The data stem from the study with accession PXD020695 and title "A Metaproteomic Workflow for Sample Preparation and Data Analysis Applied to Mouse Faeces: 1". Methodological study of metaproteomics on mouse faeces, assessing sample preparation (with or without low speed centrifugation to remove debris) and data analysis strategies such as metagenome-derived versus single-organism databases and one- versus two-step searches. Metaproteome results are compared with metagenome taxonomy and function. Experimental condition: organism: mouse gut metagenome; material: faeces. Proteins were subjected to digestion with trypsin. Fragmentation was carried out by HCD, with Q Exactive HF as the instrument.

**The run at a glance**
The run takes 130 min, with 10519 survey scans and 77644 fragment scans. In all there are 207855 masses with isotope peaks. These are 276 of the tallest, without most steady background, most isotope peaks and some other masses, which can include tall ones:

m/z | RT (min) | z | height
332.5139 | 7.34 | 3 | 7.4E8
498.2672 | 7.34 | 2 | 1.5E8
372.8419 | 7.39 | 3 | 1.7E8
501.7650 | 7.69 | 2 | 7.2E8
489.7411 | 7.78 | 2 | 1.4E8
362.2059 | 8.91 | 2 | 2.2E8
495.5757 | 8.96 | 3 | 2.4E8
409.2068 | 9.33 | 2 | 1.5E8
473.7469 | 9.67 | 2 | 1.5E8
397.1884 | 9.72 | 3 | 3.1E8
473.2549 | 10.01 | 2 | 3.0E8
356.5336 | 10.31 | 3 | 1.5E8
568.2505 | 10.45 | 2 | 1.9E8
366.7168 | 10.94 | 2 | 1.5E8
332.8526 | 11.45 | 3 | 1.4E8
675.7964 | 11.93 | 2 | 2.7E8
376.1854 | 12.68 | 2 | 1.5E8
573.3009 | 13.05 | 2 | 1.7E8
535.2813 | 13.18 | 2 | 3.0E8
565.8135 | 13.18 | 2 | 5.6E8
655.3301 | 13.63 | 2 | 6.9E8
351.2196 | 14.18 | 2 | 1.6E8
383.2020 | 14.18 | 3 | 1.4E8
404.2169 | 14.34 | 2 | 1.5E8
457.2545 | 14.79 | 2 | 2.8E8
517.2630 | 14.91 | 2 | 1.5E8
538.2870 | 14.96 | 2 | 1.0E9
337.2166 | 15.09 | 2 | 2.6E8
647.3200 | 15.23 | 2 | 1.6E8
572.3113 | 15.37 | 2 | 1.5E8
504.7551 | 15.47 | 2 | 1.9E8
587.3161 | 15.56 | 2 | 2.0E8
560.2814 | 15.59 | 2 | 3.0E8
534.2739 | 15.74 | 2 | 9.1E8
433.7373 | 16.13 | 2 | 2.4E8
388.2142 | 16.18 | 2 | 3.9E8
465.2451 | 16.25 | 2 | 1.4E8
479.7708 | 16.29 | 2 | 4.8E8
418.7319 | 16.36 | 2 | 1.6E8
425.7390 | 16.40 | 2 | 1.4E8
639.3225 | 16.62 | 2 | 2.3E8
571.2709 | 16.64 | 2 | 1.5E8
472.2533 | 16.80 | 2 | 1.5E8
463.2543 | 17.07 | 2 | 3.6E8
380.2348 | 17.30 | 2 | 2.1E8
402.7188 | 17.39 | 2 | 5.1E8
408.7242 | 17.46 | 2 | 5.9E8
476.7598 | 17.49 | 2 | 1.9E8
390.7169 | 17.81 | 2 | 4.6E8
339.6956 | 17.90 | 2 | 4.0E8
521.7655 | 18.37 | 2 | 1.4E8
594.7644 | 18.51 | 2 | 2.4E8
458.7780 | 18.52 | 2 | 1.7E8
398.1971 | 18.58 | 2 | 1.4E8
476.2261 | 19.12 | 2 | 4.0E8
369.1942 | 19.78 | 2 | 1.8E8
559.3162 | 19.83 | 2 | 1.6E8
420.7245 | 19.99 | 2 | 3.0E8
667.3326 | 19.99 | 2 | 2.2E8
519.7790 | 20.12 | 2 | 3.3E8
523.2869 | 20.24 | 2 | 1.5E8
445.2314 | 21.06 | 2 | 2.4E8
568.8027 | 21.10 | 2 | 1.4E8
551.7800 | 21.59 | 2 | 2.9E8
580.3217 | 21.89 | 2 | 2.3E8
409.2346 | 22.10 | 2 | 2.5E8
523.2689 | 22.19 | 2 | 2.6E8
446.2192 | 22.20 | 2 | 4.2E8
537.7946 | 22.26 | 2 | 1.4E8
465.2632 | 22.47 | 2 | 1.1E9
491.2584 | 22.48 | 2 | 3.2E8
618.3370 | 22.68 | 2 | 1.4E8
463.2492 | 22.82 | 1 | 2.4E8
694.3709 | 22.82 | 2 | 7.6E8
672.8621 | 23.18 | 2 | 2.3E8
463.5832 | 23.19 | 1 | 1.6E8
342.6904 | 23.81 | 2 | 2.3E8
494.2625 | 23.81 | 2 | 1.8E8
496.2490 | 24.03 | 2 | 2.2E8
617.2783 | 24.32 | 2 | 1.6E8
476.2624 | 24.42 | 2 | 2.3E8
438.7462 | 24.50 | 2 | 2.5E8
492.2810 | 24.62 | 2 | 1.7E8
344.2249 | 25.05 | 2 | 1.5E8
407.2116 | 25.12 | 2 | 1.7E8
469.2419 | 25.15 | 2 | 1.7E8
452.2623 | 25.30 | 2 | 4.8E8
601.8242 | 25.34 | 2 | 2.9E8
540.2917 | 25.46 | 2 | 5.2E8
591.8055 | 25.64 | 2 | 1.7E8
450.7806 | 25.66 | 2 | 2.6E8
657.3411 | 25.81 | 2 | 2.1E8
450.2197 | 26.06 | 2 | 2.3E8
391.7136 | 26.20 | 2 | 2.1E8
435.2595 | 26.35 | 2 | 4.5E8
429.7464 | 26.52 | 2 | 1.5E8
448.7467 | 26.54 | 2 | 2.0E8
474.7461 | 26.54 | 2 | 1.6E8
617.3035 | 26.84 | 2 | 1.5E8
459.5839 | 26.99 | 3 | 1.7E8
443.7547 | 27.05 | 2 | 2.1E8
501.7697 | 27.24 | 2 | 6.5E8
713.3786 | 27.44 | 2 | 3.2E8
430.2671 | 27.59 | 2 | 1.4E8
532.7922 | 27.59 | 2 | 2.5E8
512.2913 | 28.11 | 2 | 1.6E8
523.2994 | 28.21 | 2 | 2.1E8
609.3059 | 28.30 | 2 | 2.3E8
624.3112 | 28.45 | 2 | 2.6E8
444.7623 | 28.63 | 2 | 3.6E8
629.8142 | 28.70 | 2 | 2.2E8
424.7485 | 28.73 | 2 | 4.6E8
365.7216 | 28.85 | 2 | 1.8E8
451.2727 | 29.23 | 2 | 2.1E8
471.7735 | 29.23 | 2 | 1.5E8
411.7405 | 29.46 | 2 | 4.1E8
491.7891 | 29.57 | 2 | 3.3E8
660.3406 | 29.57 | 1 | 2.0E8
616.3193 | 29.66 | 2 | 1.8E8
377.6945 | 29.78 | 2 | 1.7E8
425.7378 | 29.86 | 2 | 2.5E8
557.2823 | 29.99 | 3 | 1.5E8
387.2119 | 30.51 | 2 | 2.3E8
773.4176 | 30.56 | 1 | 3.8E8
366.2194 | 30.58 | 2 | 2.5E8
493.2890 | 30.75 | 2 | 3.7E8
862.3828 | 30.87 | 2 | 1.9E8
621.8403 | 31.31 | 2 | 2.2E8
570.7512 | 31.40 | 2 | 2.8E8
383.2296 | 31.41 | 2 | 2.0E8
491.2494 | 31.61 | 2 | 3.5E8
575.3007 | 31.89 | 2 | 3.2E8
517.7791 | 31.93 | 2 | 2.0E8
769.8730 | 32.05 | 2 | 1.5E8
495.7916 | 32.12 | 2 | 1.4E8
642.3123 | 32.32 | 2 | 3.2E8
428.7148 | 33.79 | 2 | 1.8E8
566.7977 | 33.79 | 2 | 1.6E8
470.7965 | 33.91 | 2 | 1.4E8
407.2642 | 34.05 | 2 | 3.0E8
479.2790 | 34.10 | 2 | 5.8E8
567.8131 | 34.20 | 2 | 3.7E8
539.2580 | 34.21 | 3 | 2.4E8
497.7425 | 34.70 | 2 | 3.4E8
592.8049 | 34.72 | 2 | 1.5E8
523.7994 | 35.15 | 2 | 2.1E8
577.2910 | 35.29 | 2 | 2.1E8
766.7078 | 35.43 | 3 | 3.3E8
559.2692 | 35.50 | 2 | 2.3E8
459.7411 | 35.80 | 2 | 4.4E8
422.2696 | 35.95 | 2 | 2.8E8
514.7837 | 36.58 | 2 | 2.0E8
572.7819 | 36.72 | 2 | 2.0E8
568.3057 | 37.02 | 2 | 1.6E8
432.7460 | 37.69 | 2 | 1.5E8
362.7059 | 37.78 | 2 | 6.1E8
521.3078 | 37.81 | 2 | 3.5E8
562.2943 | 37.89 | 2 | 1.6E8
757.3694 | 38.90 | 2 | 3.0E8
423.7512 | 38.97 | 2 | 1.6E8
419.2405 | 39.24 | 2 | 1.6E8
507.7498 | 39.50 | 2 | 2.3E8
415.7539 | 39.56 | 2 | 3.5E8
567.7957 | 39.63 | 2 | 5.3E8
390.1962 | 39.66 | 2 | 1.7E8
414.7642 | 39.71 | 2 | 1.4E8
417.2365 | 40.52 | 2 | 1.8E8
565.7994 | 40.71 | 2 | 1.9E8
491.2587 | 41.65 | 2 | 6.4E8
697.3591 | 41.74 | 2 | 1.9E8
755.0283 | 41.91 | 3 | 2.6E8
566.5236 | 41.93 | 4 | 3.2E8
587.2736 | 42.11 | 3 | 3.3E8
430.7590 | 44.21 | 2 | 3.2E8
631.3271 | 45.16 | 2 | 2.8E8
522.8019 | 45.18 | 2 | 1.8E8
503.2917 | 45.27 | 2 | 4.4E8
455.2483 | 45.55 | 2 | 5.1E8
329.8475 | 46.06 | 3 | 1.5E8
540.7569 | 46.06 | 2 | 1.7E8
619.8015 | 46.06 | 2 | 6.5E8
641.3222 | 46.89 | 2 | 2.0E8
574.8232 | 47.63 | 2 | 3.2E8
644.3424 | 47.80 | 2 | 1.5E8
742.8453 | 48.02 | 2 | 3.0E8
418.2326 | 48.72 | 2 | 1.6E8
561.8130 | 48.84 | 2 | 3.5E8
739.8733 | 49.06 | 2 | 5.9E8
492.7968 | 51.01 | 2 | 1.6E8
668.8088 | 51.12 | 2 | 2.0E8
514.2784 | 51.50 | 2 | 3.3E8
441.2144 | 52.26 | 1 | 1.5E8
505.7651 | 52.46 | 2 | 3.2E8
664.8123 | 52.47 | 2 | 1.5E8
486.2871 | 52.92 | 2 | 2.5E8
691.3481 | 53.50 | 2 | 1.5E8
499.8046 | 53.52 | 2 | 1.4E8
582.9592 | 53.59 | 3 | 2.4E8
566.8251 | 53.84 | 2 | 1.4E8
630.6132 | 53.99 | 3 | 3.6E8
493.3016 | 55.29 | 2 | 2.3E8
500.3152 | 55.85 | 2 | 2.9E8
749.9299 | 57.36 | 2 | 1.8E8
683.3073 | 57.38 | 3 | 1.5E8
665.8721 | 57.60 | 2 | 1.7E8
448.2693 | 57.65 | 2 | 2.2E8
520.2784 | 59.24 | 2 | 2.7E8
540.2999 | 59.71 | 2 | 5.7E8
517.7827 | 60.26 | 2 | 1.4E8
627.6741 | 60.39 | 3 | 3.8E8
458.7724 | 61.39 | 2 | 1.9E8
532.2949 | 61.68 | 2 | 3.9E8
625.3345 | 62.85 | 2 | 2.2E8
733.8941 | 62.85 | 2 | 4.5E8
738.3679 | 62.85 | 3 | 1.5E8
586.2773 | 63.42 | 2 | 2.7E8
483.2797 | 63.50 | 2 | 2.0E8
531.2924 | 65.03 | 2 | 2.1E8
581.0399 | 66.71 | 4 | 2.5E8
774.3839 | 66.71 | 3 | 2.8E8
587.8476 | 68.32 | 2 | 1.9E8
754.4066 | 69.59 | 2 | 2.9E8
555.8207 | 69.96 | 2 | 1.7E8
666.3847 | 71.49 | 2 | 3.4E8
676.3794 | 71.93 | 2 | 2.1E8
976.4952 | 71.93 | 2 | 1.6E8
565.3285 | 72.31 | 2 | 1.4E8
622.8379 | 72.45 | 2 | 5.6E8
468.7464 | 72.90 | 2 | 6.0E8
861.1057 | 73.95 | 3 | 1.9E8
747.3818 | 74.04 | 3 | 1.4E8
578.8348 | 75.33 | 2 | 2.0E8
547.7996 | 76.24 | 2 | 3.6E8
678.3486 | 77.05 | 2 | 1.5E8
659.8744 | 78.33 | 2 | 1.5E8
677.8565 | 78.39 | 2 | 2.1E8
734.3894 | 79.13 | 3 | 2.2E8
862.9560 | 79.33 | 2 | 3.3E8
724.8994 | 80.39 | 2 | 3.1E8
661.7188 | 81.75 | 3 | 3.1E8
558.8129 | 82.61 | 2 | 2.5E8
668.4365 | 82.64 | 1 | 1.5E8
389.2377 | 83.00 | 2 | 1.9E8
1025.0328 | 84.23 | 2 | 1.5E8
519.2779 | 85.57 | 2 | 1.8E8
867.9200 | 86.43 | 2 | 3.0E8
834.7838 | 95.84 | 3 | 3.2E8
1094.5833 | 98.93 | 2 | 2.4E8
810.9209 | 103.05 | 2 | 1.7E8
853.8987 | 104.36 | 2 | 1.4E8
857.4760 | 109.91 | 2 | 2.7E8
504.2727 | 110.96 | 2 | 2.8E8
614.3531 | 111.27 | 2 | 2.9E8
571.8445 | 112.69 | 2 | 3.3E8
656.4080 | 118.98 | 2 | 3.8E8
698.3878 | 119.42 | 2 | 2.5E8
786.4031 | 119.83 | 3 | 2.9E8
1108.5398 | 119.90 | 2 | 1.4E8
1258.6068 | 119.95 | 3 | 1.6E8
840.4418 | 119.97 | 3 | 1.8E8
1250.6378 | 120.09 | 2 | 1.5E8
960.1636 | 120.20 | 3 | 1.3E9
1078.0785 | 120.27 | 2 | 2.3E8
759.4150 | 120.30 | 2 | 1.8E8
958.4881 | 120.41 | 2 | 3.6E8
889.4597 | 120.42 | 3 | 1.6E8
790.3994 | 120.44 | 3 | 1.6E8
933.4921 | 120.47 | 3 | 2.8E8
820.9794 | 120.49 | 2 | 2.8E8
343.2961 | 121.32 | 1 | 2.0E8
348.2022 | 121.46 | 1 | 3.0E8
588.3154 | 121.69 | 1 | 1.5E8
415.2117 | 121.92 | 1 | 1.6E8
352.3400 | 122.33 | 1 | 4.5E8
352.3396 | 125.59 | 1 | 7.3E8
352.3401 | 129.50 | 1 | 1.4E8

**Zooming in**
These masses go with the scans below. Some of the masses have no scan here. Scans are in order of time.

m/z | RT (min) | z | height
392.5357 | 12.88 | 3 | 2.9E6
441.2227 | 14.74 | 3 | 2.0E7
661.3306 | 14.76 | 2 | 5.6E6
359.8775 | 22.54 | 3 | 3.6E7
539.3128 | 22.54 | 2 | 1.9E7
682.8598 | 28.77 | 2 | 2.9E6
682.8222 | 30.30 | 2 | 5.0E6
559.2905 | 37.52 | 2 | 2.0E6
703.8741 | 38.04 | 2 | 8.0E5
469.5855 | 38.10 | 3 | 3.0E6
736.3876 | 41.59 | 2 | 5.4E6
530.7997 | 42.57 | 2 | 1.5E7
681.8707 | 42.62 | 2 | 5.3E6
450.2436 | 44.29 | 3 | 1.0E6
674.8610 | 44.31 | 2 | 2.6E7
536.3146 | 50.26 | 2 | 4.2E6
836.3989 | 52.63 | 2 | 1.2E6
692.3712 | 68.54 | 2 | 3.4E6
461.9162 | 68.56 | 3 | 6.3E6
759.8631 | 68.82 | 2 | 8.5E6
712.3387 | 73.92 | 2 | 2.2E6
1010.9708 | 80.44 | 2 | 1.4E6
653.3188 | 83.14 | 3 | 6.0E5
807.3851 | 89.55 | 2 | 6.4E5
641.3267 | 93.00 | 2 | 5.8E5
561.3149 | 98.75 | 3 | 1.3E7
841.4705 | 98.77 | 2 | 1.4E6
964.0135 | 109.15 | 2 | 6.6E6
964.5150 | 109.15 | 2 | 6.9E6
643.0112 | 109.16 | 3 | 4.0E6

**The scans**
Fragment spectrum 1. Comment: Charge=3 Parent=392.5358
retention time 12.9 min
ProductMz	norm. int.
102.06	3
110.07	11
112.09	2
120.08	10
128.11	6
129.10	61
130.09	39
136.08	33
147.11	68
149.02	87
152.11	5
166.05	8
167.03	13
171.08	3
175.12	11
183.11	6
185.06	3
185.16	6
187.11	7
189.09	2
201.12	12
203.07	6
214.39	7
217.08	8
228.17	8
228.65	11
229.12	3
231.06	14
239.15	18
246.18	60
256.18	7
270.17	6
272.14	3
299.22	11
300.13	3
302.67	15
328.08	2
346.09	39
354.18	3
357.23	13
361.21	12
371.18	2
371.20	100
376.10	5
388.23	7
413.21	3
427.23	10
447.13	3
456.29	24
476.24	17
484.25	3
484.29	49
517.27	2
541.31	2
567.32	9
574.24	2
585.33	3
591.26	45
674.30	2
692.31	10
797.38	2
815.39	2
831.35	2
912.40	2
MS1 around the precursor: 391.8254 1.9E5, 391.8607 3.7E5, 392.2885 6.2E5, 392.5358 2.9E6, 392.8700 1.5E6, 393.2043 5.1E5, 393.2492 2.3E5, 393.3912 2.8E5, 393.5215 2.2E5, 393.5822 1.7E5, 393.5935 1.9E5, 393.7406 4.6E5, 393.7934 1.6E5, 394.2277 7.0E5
Assignment: VRDLTDDDVK
Assignment confidence: moderate, 75%
Fragment assignments:
- imm R-NH3, 112.09
- y1-H2O, 129.10
- y1-NH3, 130.09
- y1, 147.11
- internal-TD-CO, 189.09
- internal-DL-CO, 201.12
- internal-DD-CO, 203.07
- internal-TD, 217.08
- y2-H2O, 228.17
- internal-DL, 229.12
- internal-DD, 231.06
- b2-NH3, 239.15
- y2, 246.18
- b2, 256.18
- internal-RD, 272.14
- internal-DDD, 346.09
- b3-NH3, 354.18
- y3, 361.21
- b3, 371.20
- internal-TDDD, 447.13
- a4, 456.29
- y4, 476.24
- b4, 484.29
- b5-H2O, 567.32
- y5-NH3, 574.24
- b5, 585.33
- y5, 591.26
- y6-H2O, 674.30
- y6, 692.31
- b7-H2O, 797.38
- b7, 815.39

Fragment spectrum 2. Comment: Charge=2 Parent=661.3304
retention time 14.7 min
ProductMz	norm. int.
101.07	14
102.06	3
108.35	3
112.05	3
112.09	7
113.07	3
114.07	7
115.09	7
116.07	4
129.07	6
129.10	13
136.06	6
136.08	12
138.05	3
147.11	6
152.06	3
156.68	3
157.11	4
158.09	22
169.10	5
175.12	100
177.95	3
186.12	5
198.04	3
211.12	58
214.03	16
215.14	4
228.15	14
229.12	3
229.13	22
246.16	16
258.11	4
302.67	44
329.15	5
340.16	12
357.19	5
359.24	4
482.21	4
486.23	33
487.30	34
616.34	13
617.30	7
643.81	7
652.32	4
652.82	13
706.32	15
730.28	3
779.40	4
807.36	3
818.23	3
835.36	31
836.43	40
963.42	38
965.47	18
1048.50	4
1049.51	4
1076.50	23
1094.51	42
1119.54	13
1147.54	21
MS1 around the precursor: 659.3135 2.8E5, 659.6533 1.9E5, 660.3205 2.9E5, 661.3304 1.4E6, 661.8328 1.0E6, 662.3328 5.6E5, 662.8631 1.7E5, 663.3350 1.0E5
Assignment: AREEGYEQIAR
Assignment confidence: very strong, 99%
Fragment assignments:
- imm Q, 101.07
- imm E, 102.06
- imm R-NH3, 112.09
- imm Y, 136.08
- y1-H2O, 157.11
- y1-NH3, 158.09
- y1, 175.12
- b2-NH3, 211.12
- b2, 228.15
- y2-NH3, 229.13
- y2, 246.16
- internal-EQ, 258.11
- b3-NH3, 340.16
- b3, 357.19
- y3, 359.24
- b8++, 482.21
- b4, 486.23
- y4, 487.30
- y5, 616.34
- y10-NH3++, 617.30
- parent-H2O++, 652.32
- parent-NH3++, 652.82
- b6, 706.32
- a7, 807.36
- b7, 835.36
- y7, 836.43
- b8, 963.42
- y8, 965.47
- a9, 1048.50
- a9 13C, 1049.51
- b9, 1076.50
- y9, 1094.51
- a10, 1119.54
- b10, 1147.54

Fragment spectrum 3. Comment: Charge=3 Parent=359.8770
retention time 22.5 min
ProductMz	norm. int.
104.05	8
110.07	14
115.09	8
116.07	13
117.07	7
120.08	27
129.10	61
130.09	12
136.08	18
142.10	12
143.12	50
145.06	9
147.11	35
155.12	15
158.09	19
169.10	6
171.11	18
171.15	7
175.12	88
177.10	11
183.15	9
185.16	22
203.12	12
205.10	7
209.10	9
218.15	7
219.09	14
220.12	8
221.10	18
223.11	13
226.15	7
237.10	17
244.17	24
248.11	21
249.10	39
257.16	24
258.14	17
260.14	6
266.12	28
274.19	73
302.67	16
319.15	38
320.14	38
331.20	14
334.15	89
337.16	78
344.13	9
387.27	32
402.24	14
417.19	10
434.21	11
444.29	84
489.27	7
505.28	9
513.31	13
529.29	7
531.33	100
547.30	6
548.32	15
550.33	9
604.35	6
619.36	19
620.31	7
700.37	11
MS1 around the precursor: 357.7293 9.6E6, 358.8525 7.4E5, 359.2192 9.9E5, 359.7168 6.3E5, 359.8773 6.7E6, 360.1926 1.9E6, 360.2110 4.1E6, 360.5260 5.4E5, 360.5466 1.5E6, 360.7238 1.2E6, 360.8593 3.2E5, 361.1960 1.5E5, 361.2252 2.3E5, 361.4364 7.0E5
Assignment: QHAPLSGIVR
Assignment confidence: very strong, 99%
Fragment assignments:
- imm H, 110.07
- internal-SG-CO, 117.07
- internal-GI-CO, 143.12
- internal-SG, 145.06
- y1-NH3, 158.09
- internal-AP, 169.10
- internal-GI, 171.11
- y1, 175.12
- internal-HA, 209.10
- b2-H2O, 248.11
- b2-NH3, 249.10
- y2-NH3, 257.16
- internal-LSG, 258.14
- b2, 266.12
- y2, 274.19
- b3-H2O, 319.15
- b3-NH3, 320.14
- b3, 337.16
- y3, 387.27
- b4-NH3, 417.19
- b4, 434.21
- y4, 444.29
- y5-H2O, 513.31
- b5-H2O, 529.29
- y5, 531.33
- b5, 547.30

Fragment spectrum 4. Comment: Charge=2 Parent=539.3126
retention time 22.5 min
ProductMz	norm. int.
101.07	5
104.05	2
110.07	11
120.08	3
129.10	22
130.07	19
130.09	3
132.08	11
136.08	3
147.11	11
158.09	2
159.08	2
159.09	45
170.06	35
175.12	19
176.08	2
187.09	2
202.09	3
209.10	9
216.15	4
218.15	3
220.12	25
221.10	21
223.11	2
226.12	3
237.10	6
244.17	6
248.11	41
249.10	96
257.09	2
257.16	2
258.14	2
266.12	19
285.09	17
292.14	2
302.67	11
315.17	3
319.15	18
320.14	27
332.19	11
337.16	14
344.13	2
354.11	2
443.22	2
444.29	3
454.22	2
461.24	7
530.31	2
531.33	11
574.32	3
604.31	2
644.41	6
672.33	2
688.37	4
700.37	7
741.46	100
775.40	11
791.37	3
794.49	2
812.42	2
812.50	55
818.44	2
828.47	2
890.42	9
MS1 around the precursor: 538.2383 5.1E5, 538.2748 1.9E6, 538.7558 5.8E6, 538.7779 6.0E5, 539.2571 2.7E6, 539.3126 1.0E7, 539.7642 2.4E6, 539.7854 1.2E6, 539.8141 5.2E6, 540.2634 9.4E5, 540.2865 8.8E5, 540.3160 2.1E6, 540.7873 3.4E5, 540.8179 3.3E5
The same neutral mass as scan 3, at another charge and at about the same time. Shared peaks include scan 3's b2, b3, y1, y4 and y5.
Assignment: QHAPLSGIVR
Assignment confidence: very strong, 99%
Fragment assignments:
- a1, 101.07
- imm H, 110.07
- y1-NH3, 158.09
- y1, 175.12
- internal-HA, 209.10
- b2-H2O, 248.11
- b2-NH3, 249.10
- y2-NH3, 257.16
- internal-LSG, 258.14
- b2, 266.12
- b3-H2O, 319.15
- b3-NH3, 320.14
- b3, 337.16
- y4, 444.29
- parent-H2O++, 530.31
- y5, 531.33
- y6, 644.41
- y7, 741.46
- y8-H2O, 794.49
- y8, 812.50

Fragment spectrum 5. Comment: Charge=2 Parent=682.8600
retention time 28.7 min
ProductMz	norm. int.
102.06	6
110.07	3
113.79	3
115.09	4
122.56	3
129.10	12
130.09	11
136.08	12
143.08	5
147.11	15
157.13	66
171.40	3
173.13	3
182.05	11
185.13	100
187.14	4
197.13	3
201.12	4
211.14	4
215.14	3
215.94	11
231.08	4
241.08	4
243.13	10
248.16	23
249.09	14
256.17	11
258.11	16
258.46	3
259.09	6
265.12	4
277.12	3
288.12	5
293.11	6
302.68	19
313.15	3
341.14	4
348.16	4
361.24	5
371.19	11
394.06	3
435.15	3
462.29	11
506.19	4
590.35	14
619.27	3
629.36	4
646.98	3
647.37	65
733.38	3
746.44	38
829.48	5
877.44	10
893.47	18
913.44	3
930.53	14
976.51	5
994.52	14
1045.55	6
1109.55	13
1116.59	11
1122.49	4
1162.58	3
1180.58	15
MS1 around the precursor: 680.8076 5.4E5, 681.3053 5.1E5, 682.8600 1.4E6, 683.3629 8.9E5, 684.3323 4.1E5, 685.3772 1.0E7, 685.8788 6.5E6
Assignment: IAADTM[Oxidation]VGGATLTK
Assignment confidence: very strong, 99%
Fragment assignments:
- internal-AA-CO, 115.09
- y1-H2O, 129.10
- y1-NH3, 130.09
- internal-AA, 143.08
- y1, 147.11
- a2, 157.13
- b2, 185.13
- internal-TL-CO, 187.14
- internal-TL-H2O, 197.13
- internal-TL, 215.14
- internal-TM[Oxidation]-H2O, 231.08
- y2, 248.16
- internal-TM[Oxidation], 249.09
- b3, 256.17
- internal-AAD, 258.11
- internal-ADT, 288.12
- internal-TM[Oxidation]V, 348.16
- y3, 361.24
- b4, 371.19
- internal-ADTM[Oxidation], 435.15
- y4, 462.29
- y6, 590.35
- b6, 619.27
- y7-H2O, 629.36
- y7, 647.37
- y8, 746.44
- y9-CH4SO, 829.48
- y9, 893.47
- y10-CH4SO, 930.53
- y10-H2O, 976.51
- y10, 994.52
- y11-CH4SO, 1045.55
- y11, 1109.55
- y12-CH4SO, 1116.59
- y12-H2O, 1162.58
- y12, 1180.58

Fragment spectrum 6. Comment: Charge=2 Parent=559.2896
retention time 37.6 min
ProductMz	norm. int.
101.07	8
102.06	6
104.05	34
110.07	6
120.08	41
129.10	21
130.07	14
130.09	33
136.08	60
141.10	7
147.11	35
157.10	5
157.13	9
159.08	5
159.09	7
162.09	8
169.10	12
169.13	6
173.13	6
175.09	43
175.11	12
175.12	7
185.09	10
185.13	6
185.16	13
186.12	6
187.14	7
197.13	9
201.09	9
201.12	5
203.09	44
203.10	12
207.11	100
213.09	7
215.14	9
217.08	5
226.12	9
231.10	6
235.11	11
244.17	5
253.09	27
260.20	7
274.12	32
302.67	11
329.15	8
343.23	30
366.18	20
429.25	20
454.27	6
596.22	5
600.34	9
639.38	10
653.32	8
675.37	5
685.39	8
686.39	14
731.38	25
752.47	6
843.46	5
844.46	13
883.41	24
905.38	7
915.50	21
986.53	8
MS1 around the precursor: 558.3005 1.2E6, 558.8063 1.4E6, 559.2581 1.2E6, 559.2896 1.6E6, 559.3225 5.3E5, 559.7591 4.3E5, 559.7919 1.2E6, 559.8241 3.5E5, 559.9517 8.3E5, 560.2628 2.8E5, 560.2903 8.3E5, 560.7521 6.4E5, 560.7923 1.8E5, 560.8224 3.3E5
Assignment: MAALMEQPVK
Assignment confidence: strong, 90%
Fragment assignments:
- imm Q, 101.07
- imm E, 102.06
- imm M, 104.05
- y1-H2O, 129.10
- y1-NH3, 130.09
- y1, 147.11
- a2, 175.09
- b2, 203.09
- b3, 274.12
- y3, 343.23
- y4-NH3, 454.27
- y5, 600.34
- y6, 731.38
- y7, 844.46
- y8, 915.50
- y9, 986.53

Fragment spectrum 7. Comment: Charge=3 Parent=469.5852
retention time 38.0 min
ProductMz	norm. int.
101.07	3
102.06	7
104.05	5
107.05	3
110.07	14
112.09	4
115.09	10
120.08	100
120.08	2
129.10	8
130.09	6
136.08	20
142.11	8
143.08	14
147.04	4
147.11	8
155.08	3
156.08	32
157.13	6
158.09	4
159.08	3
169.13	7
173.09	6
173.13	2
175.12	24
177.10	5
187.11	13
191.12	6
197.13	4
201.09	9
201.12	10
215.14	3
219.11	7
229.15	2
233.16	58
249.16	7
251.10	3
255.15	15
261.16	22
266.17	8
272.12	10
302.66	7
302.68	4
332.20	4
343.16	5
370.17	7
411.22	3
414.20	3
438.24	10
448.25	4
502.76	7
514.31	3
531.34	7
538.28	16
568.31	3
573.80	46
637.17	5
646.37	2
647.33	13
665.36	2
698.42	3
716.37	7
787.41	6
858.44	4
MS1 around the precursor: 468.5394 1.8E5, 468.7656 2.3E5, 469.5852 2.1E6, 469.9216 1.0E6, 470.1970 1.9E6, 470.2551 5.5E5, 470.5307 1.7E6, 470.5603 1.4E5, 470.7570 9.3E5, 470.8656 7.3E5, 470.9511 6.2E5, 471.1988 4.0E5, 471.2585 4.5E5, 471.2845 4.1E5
Assignment: LFAAEAASDVTRR
Assignment confidence: very strong, 99%
Fragment assignments:
- imm E, 102.06
- imm R-NH3, 112.09
- internal-AA-CO, 115.09
- imm F, 120.08
- internal-AA, 143.08
- y1-NH3, 158.09
- internal-AS, 159.08
- internal-AE-CO, 173.09
- internal-VT-CO, 173.13
- y1, 175.12
- internal-FA-CO, 191.12
- internal-AE, 201.09
- internal-VT, 201.12
- internal-FA, 219.11
- a2, 233.16
- b2, 261.16
- y4++, 266.17
- internal-AAE, 272.12
- b3, 332.20
- internal-AAEA, 343.16
- y8++, 438.24
- y9++, 502.76
- y4-NH3, 514.31
- y4, 531.34
- y10++, 538.28
- y11++, 573.80
- y5, 646.37
- y12++, 647.33
- y6-NH3, 716.37
- y7-NH3, 787.41
- y8-NH3, 858.44

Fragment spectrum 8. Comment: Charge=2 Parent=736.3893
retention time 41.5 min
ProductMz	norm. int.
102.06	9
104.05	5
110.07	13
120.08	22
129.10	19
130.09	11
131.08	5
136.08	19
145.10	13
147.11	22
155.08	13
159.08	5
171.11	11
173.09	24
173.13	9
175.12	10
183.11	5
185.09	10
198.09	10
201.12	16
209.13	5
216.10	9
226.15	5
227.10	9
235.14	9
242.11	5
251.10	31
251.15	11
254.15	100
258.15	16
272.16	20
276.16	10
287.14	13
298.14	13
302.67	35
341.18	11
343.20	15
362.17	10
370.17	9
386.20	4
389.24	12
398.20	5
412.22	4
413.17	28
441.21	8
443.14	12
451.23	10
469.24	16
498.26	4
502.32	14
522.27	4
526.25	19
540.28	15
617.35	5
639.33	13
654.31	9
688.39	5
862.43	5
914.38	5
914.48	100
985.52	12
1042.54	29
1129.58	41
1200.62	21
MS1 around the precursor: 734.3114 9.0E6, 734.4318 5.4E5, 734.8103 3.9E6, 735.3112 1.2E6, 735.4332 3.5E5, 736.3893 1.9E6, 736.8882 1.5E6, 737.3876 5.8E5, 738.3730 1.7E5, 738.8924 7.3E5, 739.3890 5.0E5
Assignment: ATVASGAPEADIIEK
Assignment confidence: very strong, 99%
Fragment assignments:
- imm E, 102.06
- y1-H2O, 129.10
- y1-NH3, 130.09
- internal-AS-CO, 131.08
- a2, 145.10
- y1, 147.11
- b2-H2O, 155.08
- internal-AS, 159.08
- internal-VA, 171.11
- b2, 173.09
- internal-TV-CO, 173.13
- internal-TV-H2O, 183.11
- internal-ASG-H2O, 198.09
- internal-TV, 201.12
- internal-ASG, 216.10
- internal-PE, 227.10
- b3-H2O, 254.15
- y2-H2O, 258.15
- b3, 272.16
- y2, 276.16
- internal-ASGA, 287.14
- internal-APE, 298.14
- b4, 343.20
- y3, 389.24
- b5-H2O, 412.22
- internal-PEAD, 413.17
- b6-H2O, 469.24
- y4, 502.32
- internal-PEADI, 526.25
- b7-H2O, 540.28
- y5, 617.35
- internal-PEADII, 639.33
- y6, 688.39
- y8, 914.48
- y9, 985.52
- y10, 1042.54
- y11, 1129.58
- y12, 1200.62

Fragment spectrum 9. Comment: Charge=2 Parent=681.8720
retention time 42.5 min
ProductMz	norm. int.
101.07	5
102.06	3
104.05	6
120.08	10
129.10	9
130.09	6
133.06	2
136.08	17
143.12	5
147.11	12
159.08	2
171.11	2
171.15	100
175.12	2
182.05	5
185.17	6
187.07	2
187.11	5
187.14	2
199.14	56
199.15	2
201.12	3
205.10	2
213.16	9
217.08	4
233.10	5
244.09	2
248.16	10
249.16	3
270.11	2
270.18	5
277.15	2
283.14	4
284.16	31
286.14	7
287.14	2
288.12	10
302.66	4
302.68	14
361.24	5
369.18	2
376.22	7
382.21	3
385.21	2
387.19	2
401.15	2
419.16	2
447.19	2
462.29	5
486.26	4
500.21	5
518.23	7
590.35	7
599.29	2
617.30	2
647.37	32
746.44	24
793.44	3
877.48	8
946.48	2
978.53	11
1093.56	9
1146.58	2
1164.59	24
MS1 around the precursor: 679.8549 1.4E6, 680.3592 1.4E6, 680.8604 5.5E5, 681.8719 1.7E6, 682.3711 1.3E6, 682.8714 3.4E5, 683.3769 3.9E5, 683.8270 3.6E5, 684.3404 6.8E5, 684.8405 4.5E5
Assignment: unidentified

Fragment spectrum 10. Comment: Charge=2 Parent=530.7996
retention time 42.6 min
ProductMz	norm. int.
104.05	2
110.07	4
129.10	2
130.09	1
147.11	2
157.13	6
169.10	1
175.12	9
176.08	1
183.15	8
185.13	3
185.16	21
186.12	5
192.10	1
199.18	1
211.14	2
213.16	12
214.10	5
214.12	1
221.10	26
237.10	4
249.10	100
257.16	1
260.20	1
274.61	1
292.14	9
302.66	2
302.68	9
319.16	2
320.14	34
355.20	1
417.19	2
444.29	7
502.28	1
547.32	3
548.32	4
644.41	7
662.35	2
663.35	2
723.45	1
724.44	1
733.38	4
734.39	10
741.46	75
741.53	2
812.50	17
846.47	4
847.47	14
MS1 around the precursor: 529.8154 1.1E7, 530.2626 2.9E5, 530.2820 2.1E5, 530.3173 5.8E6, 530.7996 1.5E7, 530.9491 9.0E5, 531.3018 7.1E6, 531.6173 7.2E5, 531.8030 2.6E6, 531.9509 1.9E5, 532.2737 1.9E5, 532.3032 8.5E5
Compared with scan 3, the neutral mass is about 17.02 Da lighter. Shared peaks include that scan's y1 and y4. Moved by the same mass: that scan's b2 to 249.10, b3 to 320.14, b4 to 417.19.
Assignment: [Gln->pyro-Glu]-QHAPLSGIVR
Assignment confidence: very strong, 98%
Fragment assignments:
- imm H, 110.07
- internal-AP, 169.10
- y1, 175.12
- internal-PL-CO, 183.15
- internal-IV-CO, 185.16
- internal-PL, 211.14
- internal-IV, 213.16
- a2, 221.10
- b2, 249.10
- y2-NH3, 257.16
- a3, 292.14
- b3, 320.14
- internal-PLSG, 355.20
- b4, 417.19
- y4, 444.29
- y6, 644.41
- y7-H2O, 723.45
- y7, 741.46
- y8, 812.50

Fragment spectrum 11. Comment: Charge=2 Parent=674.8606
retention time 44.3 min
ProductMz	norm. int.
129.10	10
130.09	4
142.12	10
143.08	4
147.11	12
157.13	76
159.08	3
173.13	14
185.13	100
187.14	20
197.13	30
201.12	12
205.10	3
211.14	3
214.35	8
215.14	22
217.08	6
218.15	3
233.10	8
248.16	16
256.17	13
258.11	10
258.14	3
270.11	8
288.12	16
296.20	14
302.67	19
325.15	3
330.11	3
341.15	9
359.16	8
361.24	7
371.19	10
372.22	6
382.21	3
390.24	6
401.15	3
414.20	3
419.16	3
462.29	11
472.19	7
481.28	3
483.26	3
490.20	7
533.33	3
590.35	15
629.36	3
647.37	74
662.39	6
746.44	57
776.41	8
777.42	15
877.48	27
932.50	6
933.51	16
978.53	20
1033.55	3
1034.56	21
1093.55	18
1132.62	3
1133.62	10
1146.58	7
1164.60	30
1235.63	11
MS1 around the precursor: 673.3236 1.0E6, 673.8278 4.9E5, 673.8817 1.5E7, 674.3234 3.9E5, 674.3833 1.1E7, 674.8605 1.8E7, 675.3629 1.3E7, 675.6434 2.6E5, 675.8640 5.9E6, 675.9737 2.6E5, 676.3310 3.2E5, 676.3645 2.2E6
Against scan 5, this peptide measures about 16.00 Da lighter. Shared peaks include scan 5's b4, y1, y2, y3, y4, y6, y7 and y8. Moved by the same mass: scan 5's y9 to 877.48, y10 to 978.53, y11 to 1093.55, y12 to 1164.60.
Assignment: IAADTMVGGATLTK
Assignment confidence: very strong, 99%
Fragment assignments:
- y1-H2O, 129.10
- y1-NH3, 130.09
- internal-AA, 143.08
- y1, 147.11
- a2, 157.13
- b2, 185.13
- internal-TL-CO, 187.14
- internal-TL-H2O, 197.13
- internal-TM-CO, 205.10
- internal-TL, 215.14
- internal-DT, 217.08
- internal-TM, 233.10
- y2, 248.16
- b3, 256.17
- internal-AAD, 258.11
- internal-ADT-H2O, 270.11
- internal-ADT, 288.12
- internal-AADT, 359.16
- y3, 361.24
- b4, 371.19
- internal-ADTM, 419.16
- y4, 462.29
- y5, 533.33
- y6, 590.35
- y7-H2O, 629.36
- y7, 647.37
- y8, 746.44
- y9, 877.48
- y10, 978.53
- y11, 1093.55
- y12-H2O, 1146.58
- y12, 1164.60
- y13, 1235.63

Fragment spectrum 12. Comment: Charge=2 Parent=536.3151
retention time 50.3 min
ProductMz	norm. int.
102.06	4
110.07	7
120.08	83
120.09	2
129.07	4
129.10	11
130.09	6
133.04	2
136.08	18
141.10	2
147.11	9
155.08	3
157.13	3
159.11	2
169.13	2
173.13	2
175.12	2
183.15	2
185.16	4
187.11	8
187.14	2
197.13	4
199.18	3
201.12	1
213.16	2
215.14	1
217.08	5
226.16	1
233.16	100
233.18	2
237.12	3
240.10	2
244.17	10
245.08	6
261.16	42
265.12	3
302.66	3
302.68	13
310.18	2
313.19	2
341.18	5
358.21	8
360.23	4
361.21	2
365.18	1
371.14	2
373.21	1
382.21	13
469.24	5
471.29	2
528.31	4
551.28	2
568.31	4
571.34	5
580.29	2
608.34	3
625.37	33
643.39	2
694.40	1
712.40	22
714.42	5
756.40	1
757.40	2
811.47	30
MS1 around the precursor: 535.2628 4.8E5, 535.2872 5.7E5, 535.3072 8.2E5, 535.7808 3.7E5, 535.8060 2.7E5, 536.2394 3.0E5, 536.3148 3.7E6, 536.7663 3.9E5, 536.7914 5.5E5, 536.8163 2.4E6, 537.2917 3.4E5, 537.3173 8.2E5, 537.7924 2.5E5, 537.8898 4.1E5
Assignment: FIVSPGLNPK
Assignment confidence: very strong, 99%
Fragment assignments:
- imm F, 120.08
- y1-H2O, 129.10
- y1-NH3, 130.09
- y1, 147.11
- internal-PG, 155.08
- internal-VS-CO, 159.11
- internal-IV-CO, 185.16
- internal-VS, 187.11
- internal-IV, 213.16
- y2-H2O, 226.16
- a2, 233.16
- y2, 244.17
- b2, 261.16
- y6++, 313.19
- y3-NH3, 341.18
- y3, 358.21
- b3, 360.23
- internal-PGLN, 382.21
- y4, 471.29
- y5, 528.31
- y6-NH3, 608.34
- y6, 625.37
- y7-H2O, 694.40
- y7, 712.40
- b7, 714.42
- y8, 811.47

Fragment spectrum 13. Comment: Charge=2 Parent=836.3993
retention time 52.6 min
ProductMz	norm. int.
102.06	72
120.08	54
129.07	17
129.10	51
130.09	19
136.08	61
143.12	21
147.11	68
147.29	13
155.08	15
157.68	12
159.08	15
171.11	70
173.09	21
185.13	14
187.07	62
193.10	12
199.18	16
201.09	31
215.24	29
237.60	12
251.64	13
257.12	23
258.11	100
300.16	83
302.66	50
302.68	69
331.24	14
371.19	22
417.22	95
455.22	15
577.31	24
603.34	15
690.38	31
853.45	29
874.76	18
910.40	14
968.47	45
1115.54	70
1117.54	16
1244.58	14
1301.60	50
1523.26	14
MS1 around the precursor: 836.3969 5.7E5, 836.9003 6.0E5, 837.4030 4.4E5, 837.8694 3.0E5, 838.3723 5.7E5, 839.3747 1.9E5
Assignment: IGEAGEFDYSGSQALK
Assignment confidence: very strong, 99%
Fragment assignments:
- imm E, 102.06
- imm F, 120.08
- internal-AG, 129.07
- y1-H2O, 129.10
- y1-NH3, 130.09
- imm Y, 136.08
- a2, 143.12
- y1, 147.11
- internal-GE-CO, 159.08
- b2, 171.11
- internal-EA-CO, 173.09
- internal-AL, 185.13
- internal-GE, 187.07
- internal-EA, 201.09
- internal-GEA, 258.11
- b3, 300.16
- y3, 331.24
- b4, 371.19
- y6, 603.34
- y7, 690.38
- y8, 853.45
- y9, 968.47
- y10, 1115.54
- y11, 1244.58
- y12, 1301.60

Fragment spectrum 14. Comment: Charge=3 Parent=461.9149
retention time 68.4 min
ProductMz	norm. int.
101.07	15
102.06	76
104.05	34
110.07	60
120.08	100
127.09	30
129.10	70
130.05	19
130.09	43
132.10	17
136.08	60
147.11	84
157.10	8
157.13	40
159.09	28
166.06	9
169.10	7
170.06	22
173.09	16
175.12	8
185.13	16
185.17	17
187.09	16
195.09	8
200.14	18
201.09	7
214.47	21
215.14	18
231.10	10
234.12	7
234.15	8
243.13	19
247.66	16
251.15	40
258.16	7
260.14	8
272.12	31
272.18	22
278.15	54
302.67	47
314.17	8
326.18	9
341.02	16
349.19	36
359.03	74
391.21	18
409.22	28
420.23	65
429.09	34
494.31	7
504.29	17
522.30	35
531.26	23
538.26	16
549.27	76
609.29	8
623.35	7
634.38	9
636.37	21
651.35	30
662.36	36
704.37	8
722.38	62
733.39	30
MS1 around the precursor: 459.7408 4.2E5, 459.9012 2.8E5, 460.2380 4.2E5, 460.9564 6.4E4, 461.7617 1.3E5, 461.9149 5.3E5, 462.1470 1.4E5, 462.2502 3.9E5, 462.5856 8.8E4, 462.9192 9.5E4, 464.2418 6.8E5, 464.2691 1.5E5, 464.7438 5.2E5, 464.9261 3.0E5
Assignment: IHGTIEALEAAMK
Assignment confidence: very strong, 99%
Fragment assignments:
- imm E, 102.06
- imm M, 104.05
- imm H, 110.07
- y1-H2O, 129.10
- y1-NH3, 130.09
- y1, 147.11
- internal-AL-CO, 157.13
- internal-EA-CO, 173.09
- internal-AL, 185.13
- internal-HG, 195.09
- internal-EA, 201.09
- internal-TI, 215.14
- internal-IE, 243.13
- b2, 251.15
- y2-H2O, 260.14
- internal-EAA, 272.12
- y2, 278.15
- internal-IEA, 314.17
- y3, 349.19
- b4-H2O, 391.21
- b4, 409.22
- y4, 420.23
- a5, 494.31
- b5-H2O, 504.29
- b5, 522.30
- y5-H2O, 531.26
- y5, 549.27
- a6, 623.35
- b6, 651.35
- y6, 662.36
- b7-H2O, 704.37
- b7, 722.38
- y7, 733.39

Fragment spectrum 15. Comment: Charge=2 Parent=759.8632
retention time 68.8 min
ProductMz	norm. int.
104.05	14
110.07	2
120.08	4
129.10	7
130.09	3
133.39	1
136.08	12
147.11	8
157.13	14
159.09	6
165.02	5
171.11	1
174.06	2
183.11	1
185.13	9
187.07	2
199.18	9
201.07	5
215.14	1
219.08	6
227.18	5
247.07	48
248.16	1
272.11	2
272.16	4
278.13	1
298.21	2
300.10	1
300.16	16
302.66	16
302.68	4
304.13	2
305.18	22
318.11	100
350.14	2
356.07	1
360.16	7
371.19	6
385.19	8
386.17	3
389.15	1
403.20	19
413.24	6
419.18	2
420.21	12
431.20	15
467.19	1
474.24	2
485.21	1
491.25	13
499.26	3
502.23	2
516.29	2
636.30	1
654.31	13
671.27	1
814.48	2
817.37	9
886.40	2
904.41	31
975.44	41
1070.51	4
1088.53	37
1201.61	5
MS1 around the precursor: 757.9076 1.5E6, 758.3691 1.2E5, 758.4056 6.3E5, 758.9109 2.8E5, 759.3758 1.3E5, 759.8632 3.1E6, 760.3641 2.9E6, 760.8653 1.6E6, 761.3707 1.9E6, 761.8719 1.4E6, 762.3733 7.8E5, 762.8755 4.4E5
Assignment: MDAIIASYYADGTK
Assignment confidence: very strong, 99%
Fragment assignments:
- imm M, 104.05
- y1-H2O, 129.10
- y1-NH3, 130.09
- imm Y, 136.08
- y1, 147.11
- internal-AI-CO, 157.13
- internal-AI, 185.13
- internal-DA, 187.07
- internal-II-CO, 199.18
- a2, 219.08
- internal-II, 227.18
- b2, 247.07
- y2, 248.16
- internal-IAS, 272.16
- internal-AII, 298.21
- b3-H2O, 300.10
- internal-DAI, 300.16
- y3, 305.18
- b3, 318.11
- internal-YAD, 350.14
- a4, 403.20
- internal-DAII, 413.24
- y4, 420.21
- b4, 431.20
- internal-ASYY, 485.21
- y5, 491.25
- y6-H2O, 636.30
- y6, 654.31
- y7, 817.37
- y8-H2O, 886.40
- y8, 904.41
- y9, 975.44
- y10-H2O, 1070.51
- y10, 1088.53
- y11, 1201.61

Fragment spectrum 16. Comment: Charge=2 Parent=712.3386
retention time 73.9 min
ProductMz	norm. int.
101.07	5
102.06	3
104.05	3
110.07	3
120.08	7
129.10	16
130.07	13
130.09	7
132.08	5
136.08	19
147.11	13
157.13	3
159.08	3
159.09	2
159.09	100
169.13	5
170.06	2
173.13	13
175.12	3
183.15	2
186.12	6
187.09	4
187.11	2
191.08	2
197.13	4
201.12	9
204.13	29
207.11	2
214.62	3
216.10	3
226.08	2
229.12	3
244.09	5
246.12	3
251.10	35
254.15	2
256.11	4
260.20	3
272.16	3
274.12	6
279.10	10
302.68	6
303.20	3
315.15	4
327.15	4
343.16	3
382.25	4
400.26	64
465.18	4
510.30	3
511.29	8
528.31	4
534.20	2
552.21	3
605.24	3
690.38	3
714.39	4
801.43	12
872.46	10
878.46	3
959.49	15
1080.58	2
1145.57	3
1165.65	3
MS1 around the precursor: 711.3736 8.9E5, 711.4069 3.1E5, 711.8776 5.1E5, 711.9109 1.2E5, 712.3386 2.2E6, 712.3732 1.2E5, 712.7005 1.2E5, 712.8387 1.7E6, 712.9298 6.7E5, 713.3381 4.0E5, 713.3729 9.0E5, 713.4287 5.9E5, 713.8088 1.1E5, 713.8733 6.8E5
Assignment: DYWSASWQPVGK
Assignment confidence: very strong, 99%
Fragment assignments:
- imm Q, 101.07
- y1-H2O, 129.10
- y1-NH3, 130.09
- imm Y, 136.08
- y1, 147.11
- internal-SA, 159.08
- imm W, 159.09
- internal-PV-CO, 169.13
- y2-H2O, 186.12
- y2-NH3, 187.11
- internal-PV, 197.13
- y2, 204.13
- internal-WS-CO, 246.12
- a2, 251.10
- internal-PVG, 254.15
- internal-WS-H2O, 256.11
- internal-WS, 274.12
- b2, 279.10
- y3, 303.20
- internal-WQ, 315.15
- y4-H2O, 382.25
- y4, 400.26
- b3, 465.18
- y5-NH3, 511.29
- y5, 528.31
- b4-H2O, 534.20
- b4, 552.21
- b5-H2O, 605.24
- y6, 714.39
- y7, 801.43
- y8, 872.46
- y9, 959.49
- y10, 1145.57

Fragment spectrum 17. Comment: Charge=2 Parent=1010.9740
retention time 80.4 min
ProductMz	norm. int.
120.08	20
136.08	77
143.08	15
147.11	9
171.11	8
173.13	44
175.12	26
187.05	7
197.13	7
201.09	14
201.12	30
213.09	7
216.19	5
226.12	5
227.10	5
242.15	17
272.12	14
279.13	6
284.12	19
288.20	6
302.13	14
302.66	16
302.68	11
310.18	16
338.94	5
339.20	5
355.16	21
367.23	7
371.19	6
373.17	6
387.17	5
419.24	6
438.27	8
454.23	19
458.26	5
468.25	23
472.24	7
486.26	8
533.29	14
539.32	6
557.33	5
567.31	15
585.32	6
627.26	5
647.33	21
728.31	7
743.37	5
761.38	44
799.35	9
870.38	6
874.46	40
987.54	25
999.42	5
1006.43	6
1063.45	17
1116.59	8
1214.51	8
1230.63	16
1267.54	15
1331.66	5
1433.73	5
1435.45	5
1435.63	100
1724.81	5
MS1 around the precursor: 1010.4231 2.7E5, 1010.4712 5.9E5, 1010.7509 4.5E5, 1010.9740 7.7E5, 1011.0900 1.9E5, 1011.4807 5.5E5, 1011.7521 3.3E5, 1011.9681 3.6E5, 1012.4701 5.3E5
Assignment: VAAETLPAGFGYEYSGMTR at M+1
Assignment confidence: strong, 90%
Fragment assignments:
- imm F, 120.08
- imm Y, 136.08
- b2, 171.11
- y1, 175.12
- internal-PAG, 226.12
- b3, 242.15
- internal-AAE, 272.12
- internal-AET-H2O, 284.12
- internal-AET, 302.13
- internal-LPAG, 339.20
- b4, 371.19
- internal-AAET, 373.17
- b5-H2O, 454.23
- b5, 472.24
- a6, 557.33
- b6-H2O, 567.31
- b6, 585.32
- y8, 1006.43
- y9, 1063.45
- y11, 1267.54
- y13, 1435.63

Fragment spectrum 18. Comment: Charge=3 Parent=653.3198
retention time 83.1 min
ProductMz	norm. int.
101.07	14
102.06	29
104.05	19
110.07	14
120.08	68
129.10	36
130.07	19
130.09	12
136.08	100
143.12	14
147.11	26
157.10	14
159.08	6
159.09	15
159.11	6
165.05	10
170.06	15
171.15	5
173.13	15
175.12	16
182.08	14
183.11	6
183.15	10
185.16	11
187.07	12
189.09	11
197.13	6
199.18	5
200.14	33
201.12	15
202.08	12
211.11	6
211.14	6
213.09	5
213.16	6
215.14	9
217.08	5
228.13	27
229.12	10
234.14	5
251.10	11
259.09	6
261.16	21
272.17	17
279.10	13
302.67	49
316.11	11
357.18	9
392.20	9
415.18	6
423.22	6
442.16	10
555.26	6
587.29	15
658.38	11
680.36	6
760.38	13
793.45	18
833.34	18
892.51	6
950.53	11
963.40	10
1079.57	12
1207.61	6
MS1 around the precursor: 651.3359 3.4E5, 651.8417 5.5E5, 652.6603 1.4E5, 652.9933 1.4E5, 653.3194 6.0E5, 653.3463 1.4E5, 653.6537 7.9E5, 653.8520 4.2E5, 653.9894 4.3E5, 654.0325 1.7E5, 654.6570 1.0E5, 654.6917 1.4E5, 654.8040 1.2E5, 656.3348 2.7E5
Assignment: VSNANLGLNLEYDYMNK
Assignment confidence: strong, 85%
Fragment assignments:
- imm E, 102.06
- imm M, 104.05
- y1-H2O, 129.10
- y1-NH3, 130.09
- imm Y, 136.08
- y1, 147.11
- a2, 159.11
- y2, 261.16
- internal-NLE, 357.18
- y3, 392.20
- internal-YDY, 442.16
- y4, 555.26
- y6, 833.34

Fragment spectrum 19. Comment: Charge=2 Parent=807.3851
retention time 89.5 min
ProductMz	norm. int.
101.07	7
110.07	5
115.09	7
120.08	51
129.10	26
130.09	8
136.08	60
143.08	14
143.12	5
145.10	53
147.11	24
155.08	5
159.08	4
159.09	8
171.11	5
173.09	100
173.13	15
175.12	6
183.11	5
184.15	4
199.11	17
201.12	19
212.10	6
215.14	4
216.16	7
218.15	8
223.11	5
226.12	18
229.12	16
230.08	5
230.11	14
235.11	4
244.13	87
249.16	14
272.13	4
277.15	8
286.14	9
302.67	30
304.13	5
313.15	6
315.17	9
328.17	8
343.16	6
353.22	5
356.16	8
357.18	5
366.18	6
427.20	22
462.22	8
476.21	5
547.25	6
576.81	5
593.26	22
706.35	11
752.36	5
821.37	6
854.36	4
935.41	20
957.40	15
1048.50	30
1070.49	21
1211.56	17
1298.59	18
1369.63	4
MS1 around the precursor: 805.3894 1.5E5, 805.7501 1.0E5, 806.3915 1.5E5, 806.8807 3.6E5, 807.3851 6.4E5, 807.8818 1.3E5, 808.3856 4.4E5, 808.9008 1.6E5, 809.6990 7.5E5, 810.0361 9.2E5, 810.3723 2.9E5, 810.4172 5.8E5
Assignment: TAASAYINDIMDEAK at M+1
Assignment confidence: strong, 95%
Fragment assignments:
- internal-AA-CO, 115.09
- y1-H2O, 129.10
- y1-NH3, 130.09
- imm Y, 136.08
- internal-AA, 143.08
- a2, 145.10
- y1, 147.11
- b2-H2O, 155.08
- internal-AS, 159.08
- b2, 173.09
- y2-NH3, 201.12
- internal-AAS-H2O, 212.10
- y2, 218.15
- b3-H2O, 226.12
- internal-DI, 229.12
- internal-ND, 230.08
- internal-AAS, 230.11
- internal-AY, 235.11
- b3, 244.13
- internal-YI-CO, 249.16
- internal-YI, 277.15
- b4-H2O, 313.15
- internal-IND, 343.16
- y4, 462.22
- b6-H2O, 547.25
- y5, 593.26
- y6, 706.35
- y7, 821.37
- y8, 935.41
- y9, 1048.50
- y10, 1211.56
- y12, 1369.63

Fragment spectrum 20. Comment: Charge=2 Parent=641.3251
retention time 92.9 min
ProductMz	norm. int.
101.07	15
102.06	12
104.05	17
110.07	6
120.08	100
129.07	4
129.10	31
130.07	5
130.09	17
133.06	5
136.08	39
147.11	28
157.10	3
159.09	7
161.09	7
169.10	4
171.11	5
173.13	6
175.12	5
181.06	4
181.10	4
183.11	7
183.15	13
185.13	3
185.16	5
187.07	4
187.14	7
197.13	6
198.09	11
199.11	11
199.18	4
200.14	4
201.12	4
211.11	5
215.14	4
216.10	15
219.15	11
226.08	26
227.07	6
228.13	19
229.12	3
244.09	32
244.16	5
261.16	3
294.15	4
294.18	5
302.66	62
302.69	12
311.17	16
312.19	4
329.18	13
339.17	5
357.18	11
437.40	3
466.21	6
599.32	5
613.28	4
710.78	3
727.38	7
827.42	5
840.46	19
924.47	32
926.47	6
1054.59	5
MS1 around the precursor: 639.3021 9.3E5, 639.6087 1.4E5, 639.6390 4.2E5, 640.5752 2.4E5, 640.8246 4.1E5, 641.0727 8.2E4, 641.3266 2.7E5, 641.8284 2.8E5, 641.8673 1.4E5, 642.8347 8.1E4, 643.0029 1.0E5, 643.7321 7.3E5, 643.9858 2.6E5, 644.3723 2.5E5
Assignment: QDIPTLFMGMK at M+1
Assignment confidence: very strong, 99%
Fragment assignments:
- a1, 101.07
- imm M, 104.05
- imm F, 120.08
- y1-H2O, 129.10
- y1-NH3, 130.09
- y1, 147.11
- internal-PT-CO, 171.11
- internal-PT-H2O, 181.10
- internal-TL-CO, 187.14
- internal-TL-H2O, 197.13
- internal-PT, 199.11
- internal-DI-CO, 201.12
- internal-TL, 215.14
- a2, 216.10
- b2-H2O, 226.08
- b2-NH3, 227.07
- internal-DI, 229.12
- b2, 244.09
- internal-LF, 261.16
- internal-IPT-H2O, 294.18
- internal-IPT, 312.19
- a3, 329.18
- b3-H2O, 339.17
- b3, 357.18
- y4, 466.21
- y5, 613.28
- y7, 827.42
- y8, 924.47

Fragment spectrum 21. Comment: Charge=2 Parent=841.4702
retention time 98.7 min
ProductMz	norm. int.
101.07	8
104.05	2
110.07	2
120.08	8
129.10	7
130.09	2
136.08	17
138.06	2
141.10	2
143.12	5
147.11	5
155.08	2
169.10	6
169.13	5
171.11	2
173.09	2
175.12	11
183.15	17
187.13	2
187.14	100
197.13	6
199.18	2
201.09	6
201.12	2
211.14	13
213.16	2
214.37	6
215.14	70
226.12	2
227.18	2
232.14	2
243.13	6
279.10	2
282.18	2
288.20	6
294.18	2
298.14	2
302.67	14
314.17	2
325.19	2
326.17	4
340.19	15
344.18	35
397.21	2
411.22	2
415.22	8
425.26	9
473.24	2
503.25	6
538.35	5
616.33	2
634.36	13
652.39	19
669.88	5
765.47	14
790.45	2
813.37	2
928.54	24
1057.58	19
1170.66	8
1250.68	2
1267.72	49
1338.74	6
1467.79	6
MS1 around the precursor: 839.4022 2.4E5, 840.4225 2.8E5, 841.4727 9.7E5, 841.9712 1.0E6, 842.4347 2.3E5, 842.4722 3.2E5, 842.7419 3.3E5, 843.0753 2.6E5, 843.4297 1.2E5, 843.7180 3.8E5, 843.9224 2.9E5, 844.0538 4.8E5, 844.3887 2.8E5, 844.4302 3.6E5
Assignment: TLEAPLEYINLHIR
Assignment confidence: very strong, 99%
Fragment assignments:
- imm H, 110.07
- imm Y, 136.08
- internal-AP-CO, 141.10
- internal-AP, 169.10
- internal-EA-CO, 173.09
- y1, 175.12
- internal-PL-CO, 183.15
- a2, 187.14
- b2-H2O, 197.13
- internal-EA, 201.09
- internal-PL, 211.14
- b2, 215.14
- internal-LE, 243.13
- internal-APL, 282.18
- y2, 288.20
- internal-EAP, 298.14
- internal-LEA, 314.17
- b3-H2O, 326.17
- internal-PLE, 340.19
- b3, 344.18
- b4-H2O, 397.21
- internal-LEAP, 411.22
- b4, 415.22
- y3, 425.26
- internal-PLEY, 503.25
- y4, 538.35
- internal-PLEYI, 616.33
- y10++, 634.36
- y5, 652.39
- y11++, 669.88
- y6, 765.47
- y7, 928.54
- y8, 1057.58
- y9, 1170.66
- y10, 1267.72
- y11, 1338.74
- y12, 1467.79

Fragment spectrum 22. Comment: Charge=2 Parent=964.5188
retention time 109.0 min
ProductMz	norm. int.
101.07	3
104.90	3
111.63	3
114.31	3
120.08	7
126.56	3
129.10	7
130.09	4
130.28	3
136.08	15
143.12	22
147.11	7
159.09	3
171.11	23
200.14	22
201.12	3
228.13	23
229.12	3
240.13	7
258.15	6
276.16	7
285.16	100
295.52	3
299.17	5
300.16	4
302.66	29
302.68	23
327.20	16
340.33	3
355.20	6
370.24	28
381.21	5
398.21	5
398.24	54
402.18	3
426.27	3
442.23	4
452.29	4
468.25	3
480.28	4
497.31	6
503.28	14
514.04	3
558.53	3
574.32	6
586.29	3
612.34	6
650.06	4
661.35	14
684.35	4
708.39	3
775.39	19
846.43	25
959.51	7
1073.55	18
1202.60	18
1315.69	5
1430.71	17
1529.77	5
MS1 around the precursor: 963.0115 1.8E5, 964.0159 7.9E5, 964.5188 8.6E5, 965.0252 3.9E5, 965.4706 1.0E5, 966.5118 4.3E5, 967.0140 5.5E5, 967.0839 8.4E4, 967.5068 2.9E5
Assignment: AVNLVDLENLANSANLEK at M+1
Assignment confidence: very strong, 99%
Fragment assignments:
- y1-H2O, 129.10
- y1-NH3, 130.09
- a2, 143.12
- y1, 147.11
- b2, 171.11
- internal-NL-CO, 200.14
- internal-DL-CO, 201.12
- internal-NL, 228.13
- internal-DL, 229.12
- y2-H2O, 258.15
- y2, 276.16
- b3, 285.16
- internal-NLA, 299.17
- internal-VNL, 327.20
- a4, 370.24
- b4-NH3, 381.21
- b4, 398.24
- internal-VNLV, 426.27
- internal-NLVD, 442.23
- b5-NH3, 480.28
- b5, 497.31
- y4, 503.28
- y5, 574.32
- b6, 612.34
- y6, 661.35
- b7-NH3, 708.39
- y7, 775.39
- y8, 846.43
- y9, 959.51
- y10, 1073.55
- y11, 1202.60
- y12, 1315.69
- y13, 1430.71
- y14, 1529.77

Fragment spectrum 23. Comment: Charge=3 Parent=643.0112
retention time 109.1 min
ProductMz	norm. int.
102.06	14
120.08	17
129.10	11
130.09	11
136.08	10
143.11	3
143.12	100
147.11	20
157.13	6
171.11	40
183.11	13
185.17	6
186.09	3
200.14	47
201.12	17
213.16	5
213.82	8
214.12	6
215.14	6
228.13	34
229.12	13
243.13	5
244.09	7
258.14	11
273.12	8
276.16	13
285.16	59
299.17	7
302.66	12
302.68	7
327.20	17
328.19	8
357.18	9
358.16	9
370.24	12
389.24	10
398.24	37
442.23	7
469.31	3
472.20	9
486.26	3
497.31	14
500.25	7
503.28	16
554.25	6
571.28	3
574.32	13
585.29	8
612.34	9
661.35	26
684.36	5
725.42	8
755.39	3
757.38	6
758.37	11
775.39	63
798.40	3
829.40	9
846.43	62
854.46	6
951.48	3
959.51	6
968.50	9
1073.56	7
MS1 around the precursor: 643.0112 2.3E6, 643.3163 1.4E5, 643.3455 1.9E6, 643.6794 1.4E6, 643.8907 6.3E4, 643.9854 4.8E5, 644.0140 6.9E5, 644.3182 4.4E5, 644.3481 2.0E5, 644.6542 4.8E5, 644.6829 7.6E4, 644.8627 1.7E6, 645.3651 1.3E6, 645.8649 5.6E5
Assignment: AVNLVDLENLANSANLEK
Assignment confidence: very strong, 99%
Fragment assignments:
- imm E, 102.06
- y1-H2O, 129.10
- y1-NH3, 130.09
- a2, 143.12
- y1, 147.11
- b2, 171.11
- internal-LV-CO, 185.17
- internal-AN, 186.09
- internal-NL-CO, 200.14
- internal-DL-CO, 201.12
- internal-LV, 213.16
- internal-VN, 214.12
- internal-LE-CO, 215.14
- internal-NL, 228.13
- internal-DL, 229.12
- internal-LE, 243.13
- internal-EN, 244.09
- y2-H2O, 258.14
- internal-ANS, 273.12
- y2, 276.16
- b3, 285.16
- internal-NLA, 299.17
- internal-VNL, 327.20
- internal-LVD, 328.19
- internal-LEN, 357.18
- internal-DLE, 358.16
- a4, 370.24
- y3, 389.24
- b4, 398.24
- internal-NLVD, 442.23
- a5, 469.31
- internal-DLEN, 472.20
- y4-NH3, 486.26
- b5, 497.31
- y4, 503.28
- y5, 574.32
- b6, 612.34
- y6, 661.35
- b7, 725.42
- y7-H2O, 757.38
- y7-NH3, 758.37
- y7, 775.39
- y8-NH3, 829.40
- y8, 846.43
- b8, 854.46
- b9-NH3, 951.48
- y9, 959.51
- b9, 968.50
- y10, 1073.56

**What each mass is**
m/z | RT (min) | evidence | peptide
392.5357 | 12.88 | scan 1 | VRDLTDDDVK (uncertain)
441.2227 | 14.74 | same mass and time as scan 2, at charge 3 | AREEGYEQIAR
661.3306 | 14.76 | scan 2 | AREEGYEQIAR
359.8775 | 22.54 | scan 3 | QHAPLSGIVR
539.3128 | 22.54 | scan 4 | QHAPLSGIVR
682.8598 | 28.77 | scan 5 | IAADTM[Oxidation]VGGATLTK
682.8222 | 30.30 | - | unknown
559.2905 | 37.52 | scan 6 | MAALMEQPVK
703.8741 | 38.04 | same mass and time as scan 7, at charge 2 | LFAAEAASDVTRR
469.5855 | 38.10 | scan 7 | LFAAEAASDVTRR
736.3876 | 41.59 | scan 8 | ATVASGAPEADIIEK
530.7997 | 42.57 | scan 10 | [Gln->pyro-Glu]-QHAPLSGIVR
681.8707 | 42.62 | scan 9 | unknown
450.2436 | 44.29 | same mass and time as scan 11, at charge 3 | IAADTMVGGATLTK
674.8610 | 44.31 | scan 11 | IAADTMVGGATLTK
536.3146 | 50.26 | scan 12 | FIVSPGLNPK
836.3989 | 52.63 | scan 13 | IGEAGEFDYSGSQALK
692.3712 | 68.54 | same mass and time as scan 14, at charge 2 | IHGTIEALEAAMK
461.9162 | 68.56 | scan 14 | IHGTIEALEAAMK
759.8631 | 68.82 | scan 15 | MDAIIASYYADGTK
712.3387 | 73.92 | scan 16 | DYWSASWQPVGK
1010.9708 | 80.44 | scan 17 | VAAETLPAGFGYEYSGMTR at M+1
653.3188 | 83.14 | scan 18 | VSNANLGLNLEYDYMNK
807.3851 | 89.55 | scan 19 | TAASAYINDIMDEAK at M+1
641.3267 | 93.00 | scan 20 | QDIPTLFMGMK at M+1
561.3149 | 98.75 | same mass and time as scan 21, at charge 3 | TLEAPLEYINLHIR
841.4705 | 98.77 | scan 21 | TLEAPLEYINLHIR
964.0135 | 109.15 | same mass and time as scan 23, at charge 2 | AVNLVDLENLANSANLEK
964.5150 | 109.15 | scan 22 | AVNLVDLENLANSANLEK at M+1
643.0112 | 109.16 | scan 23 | AVNLVDLENLANSANLEK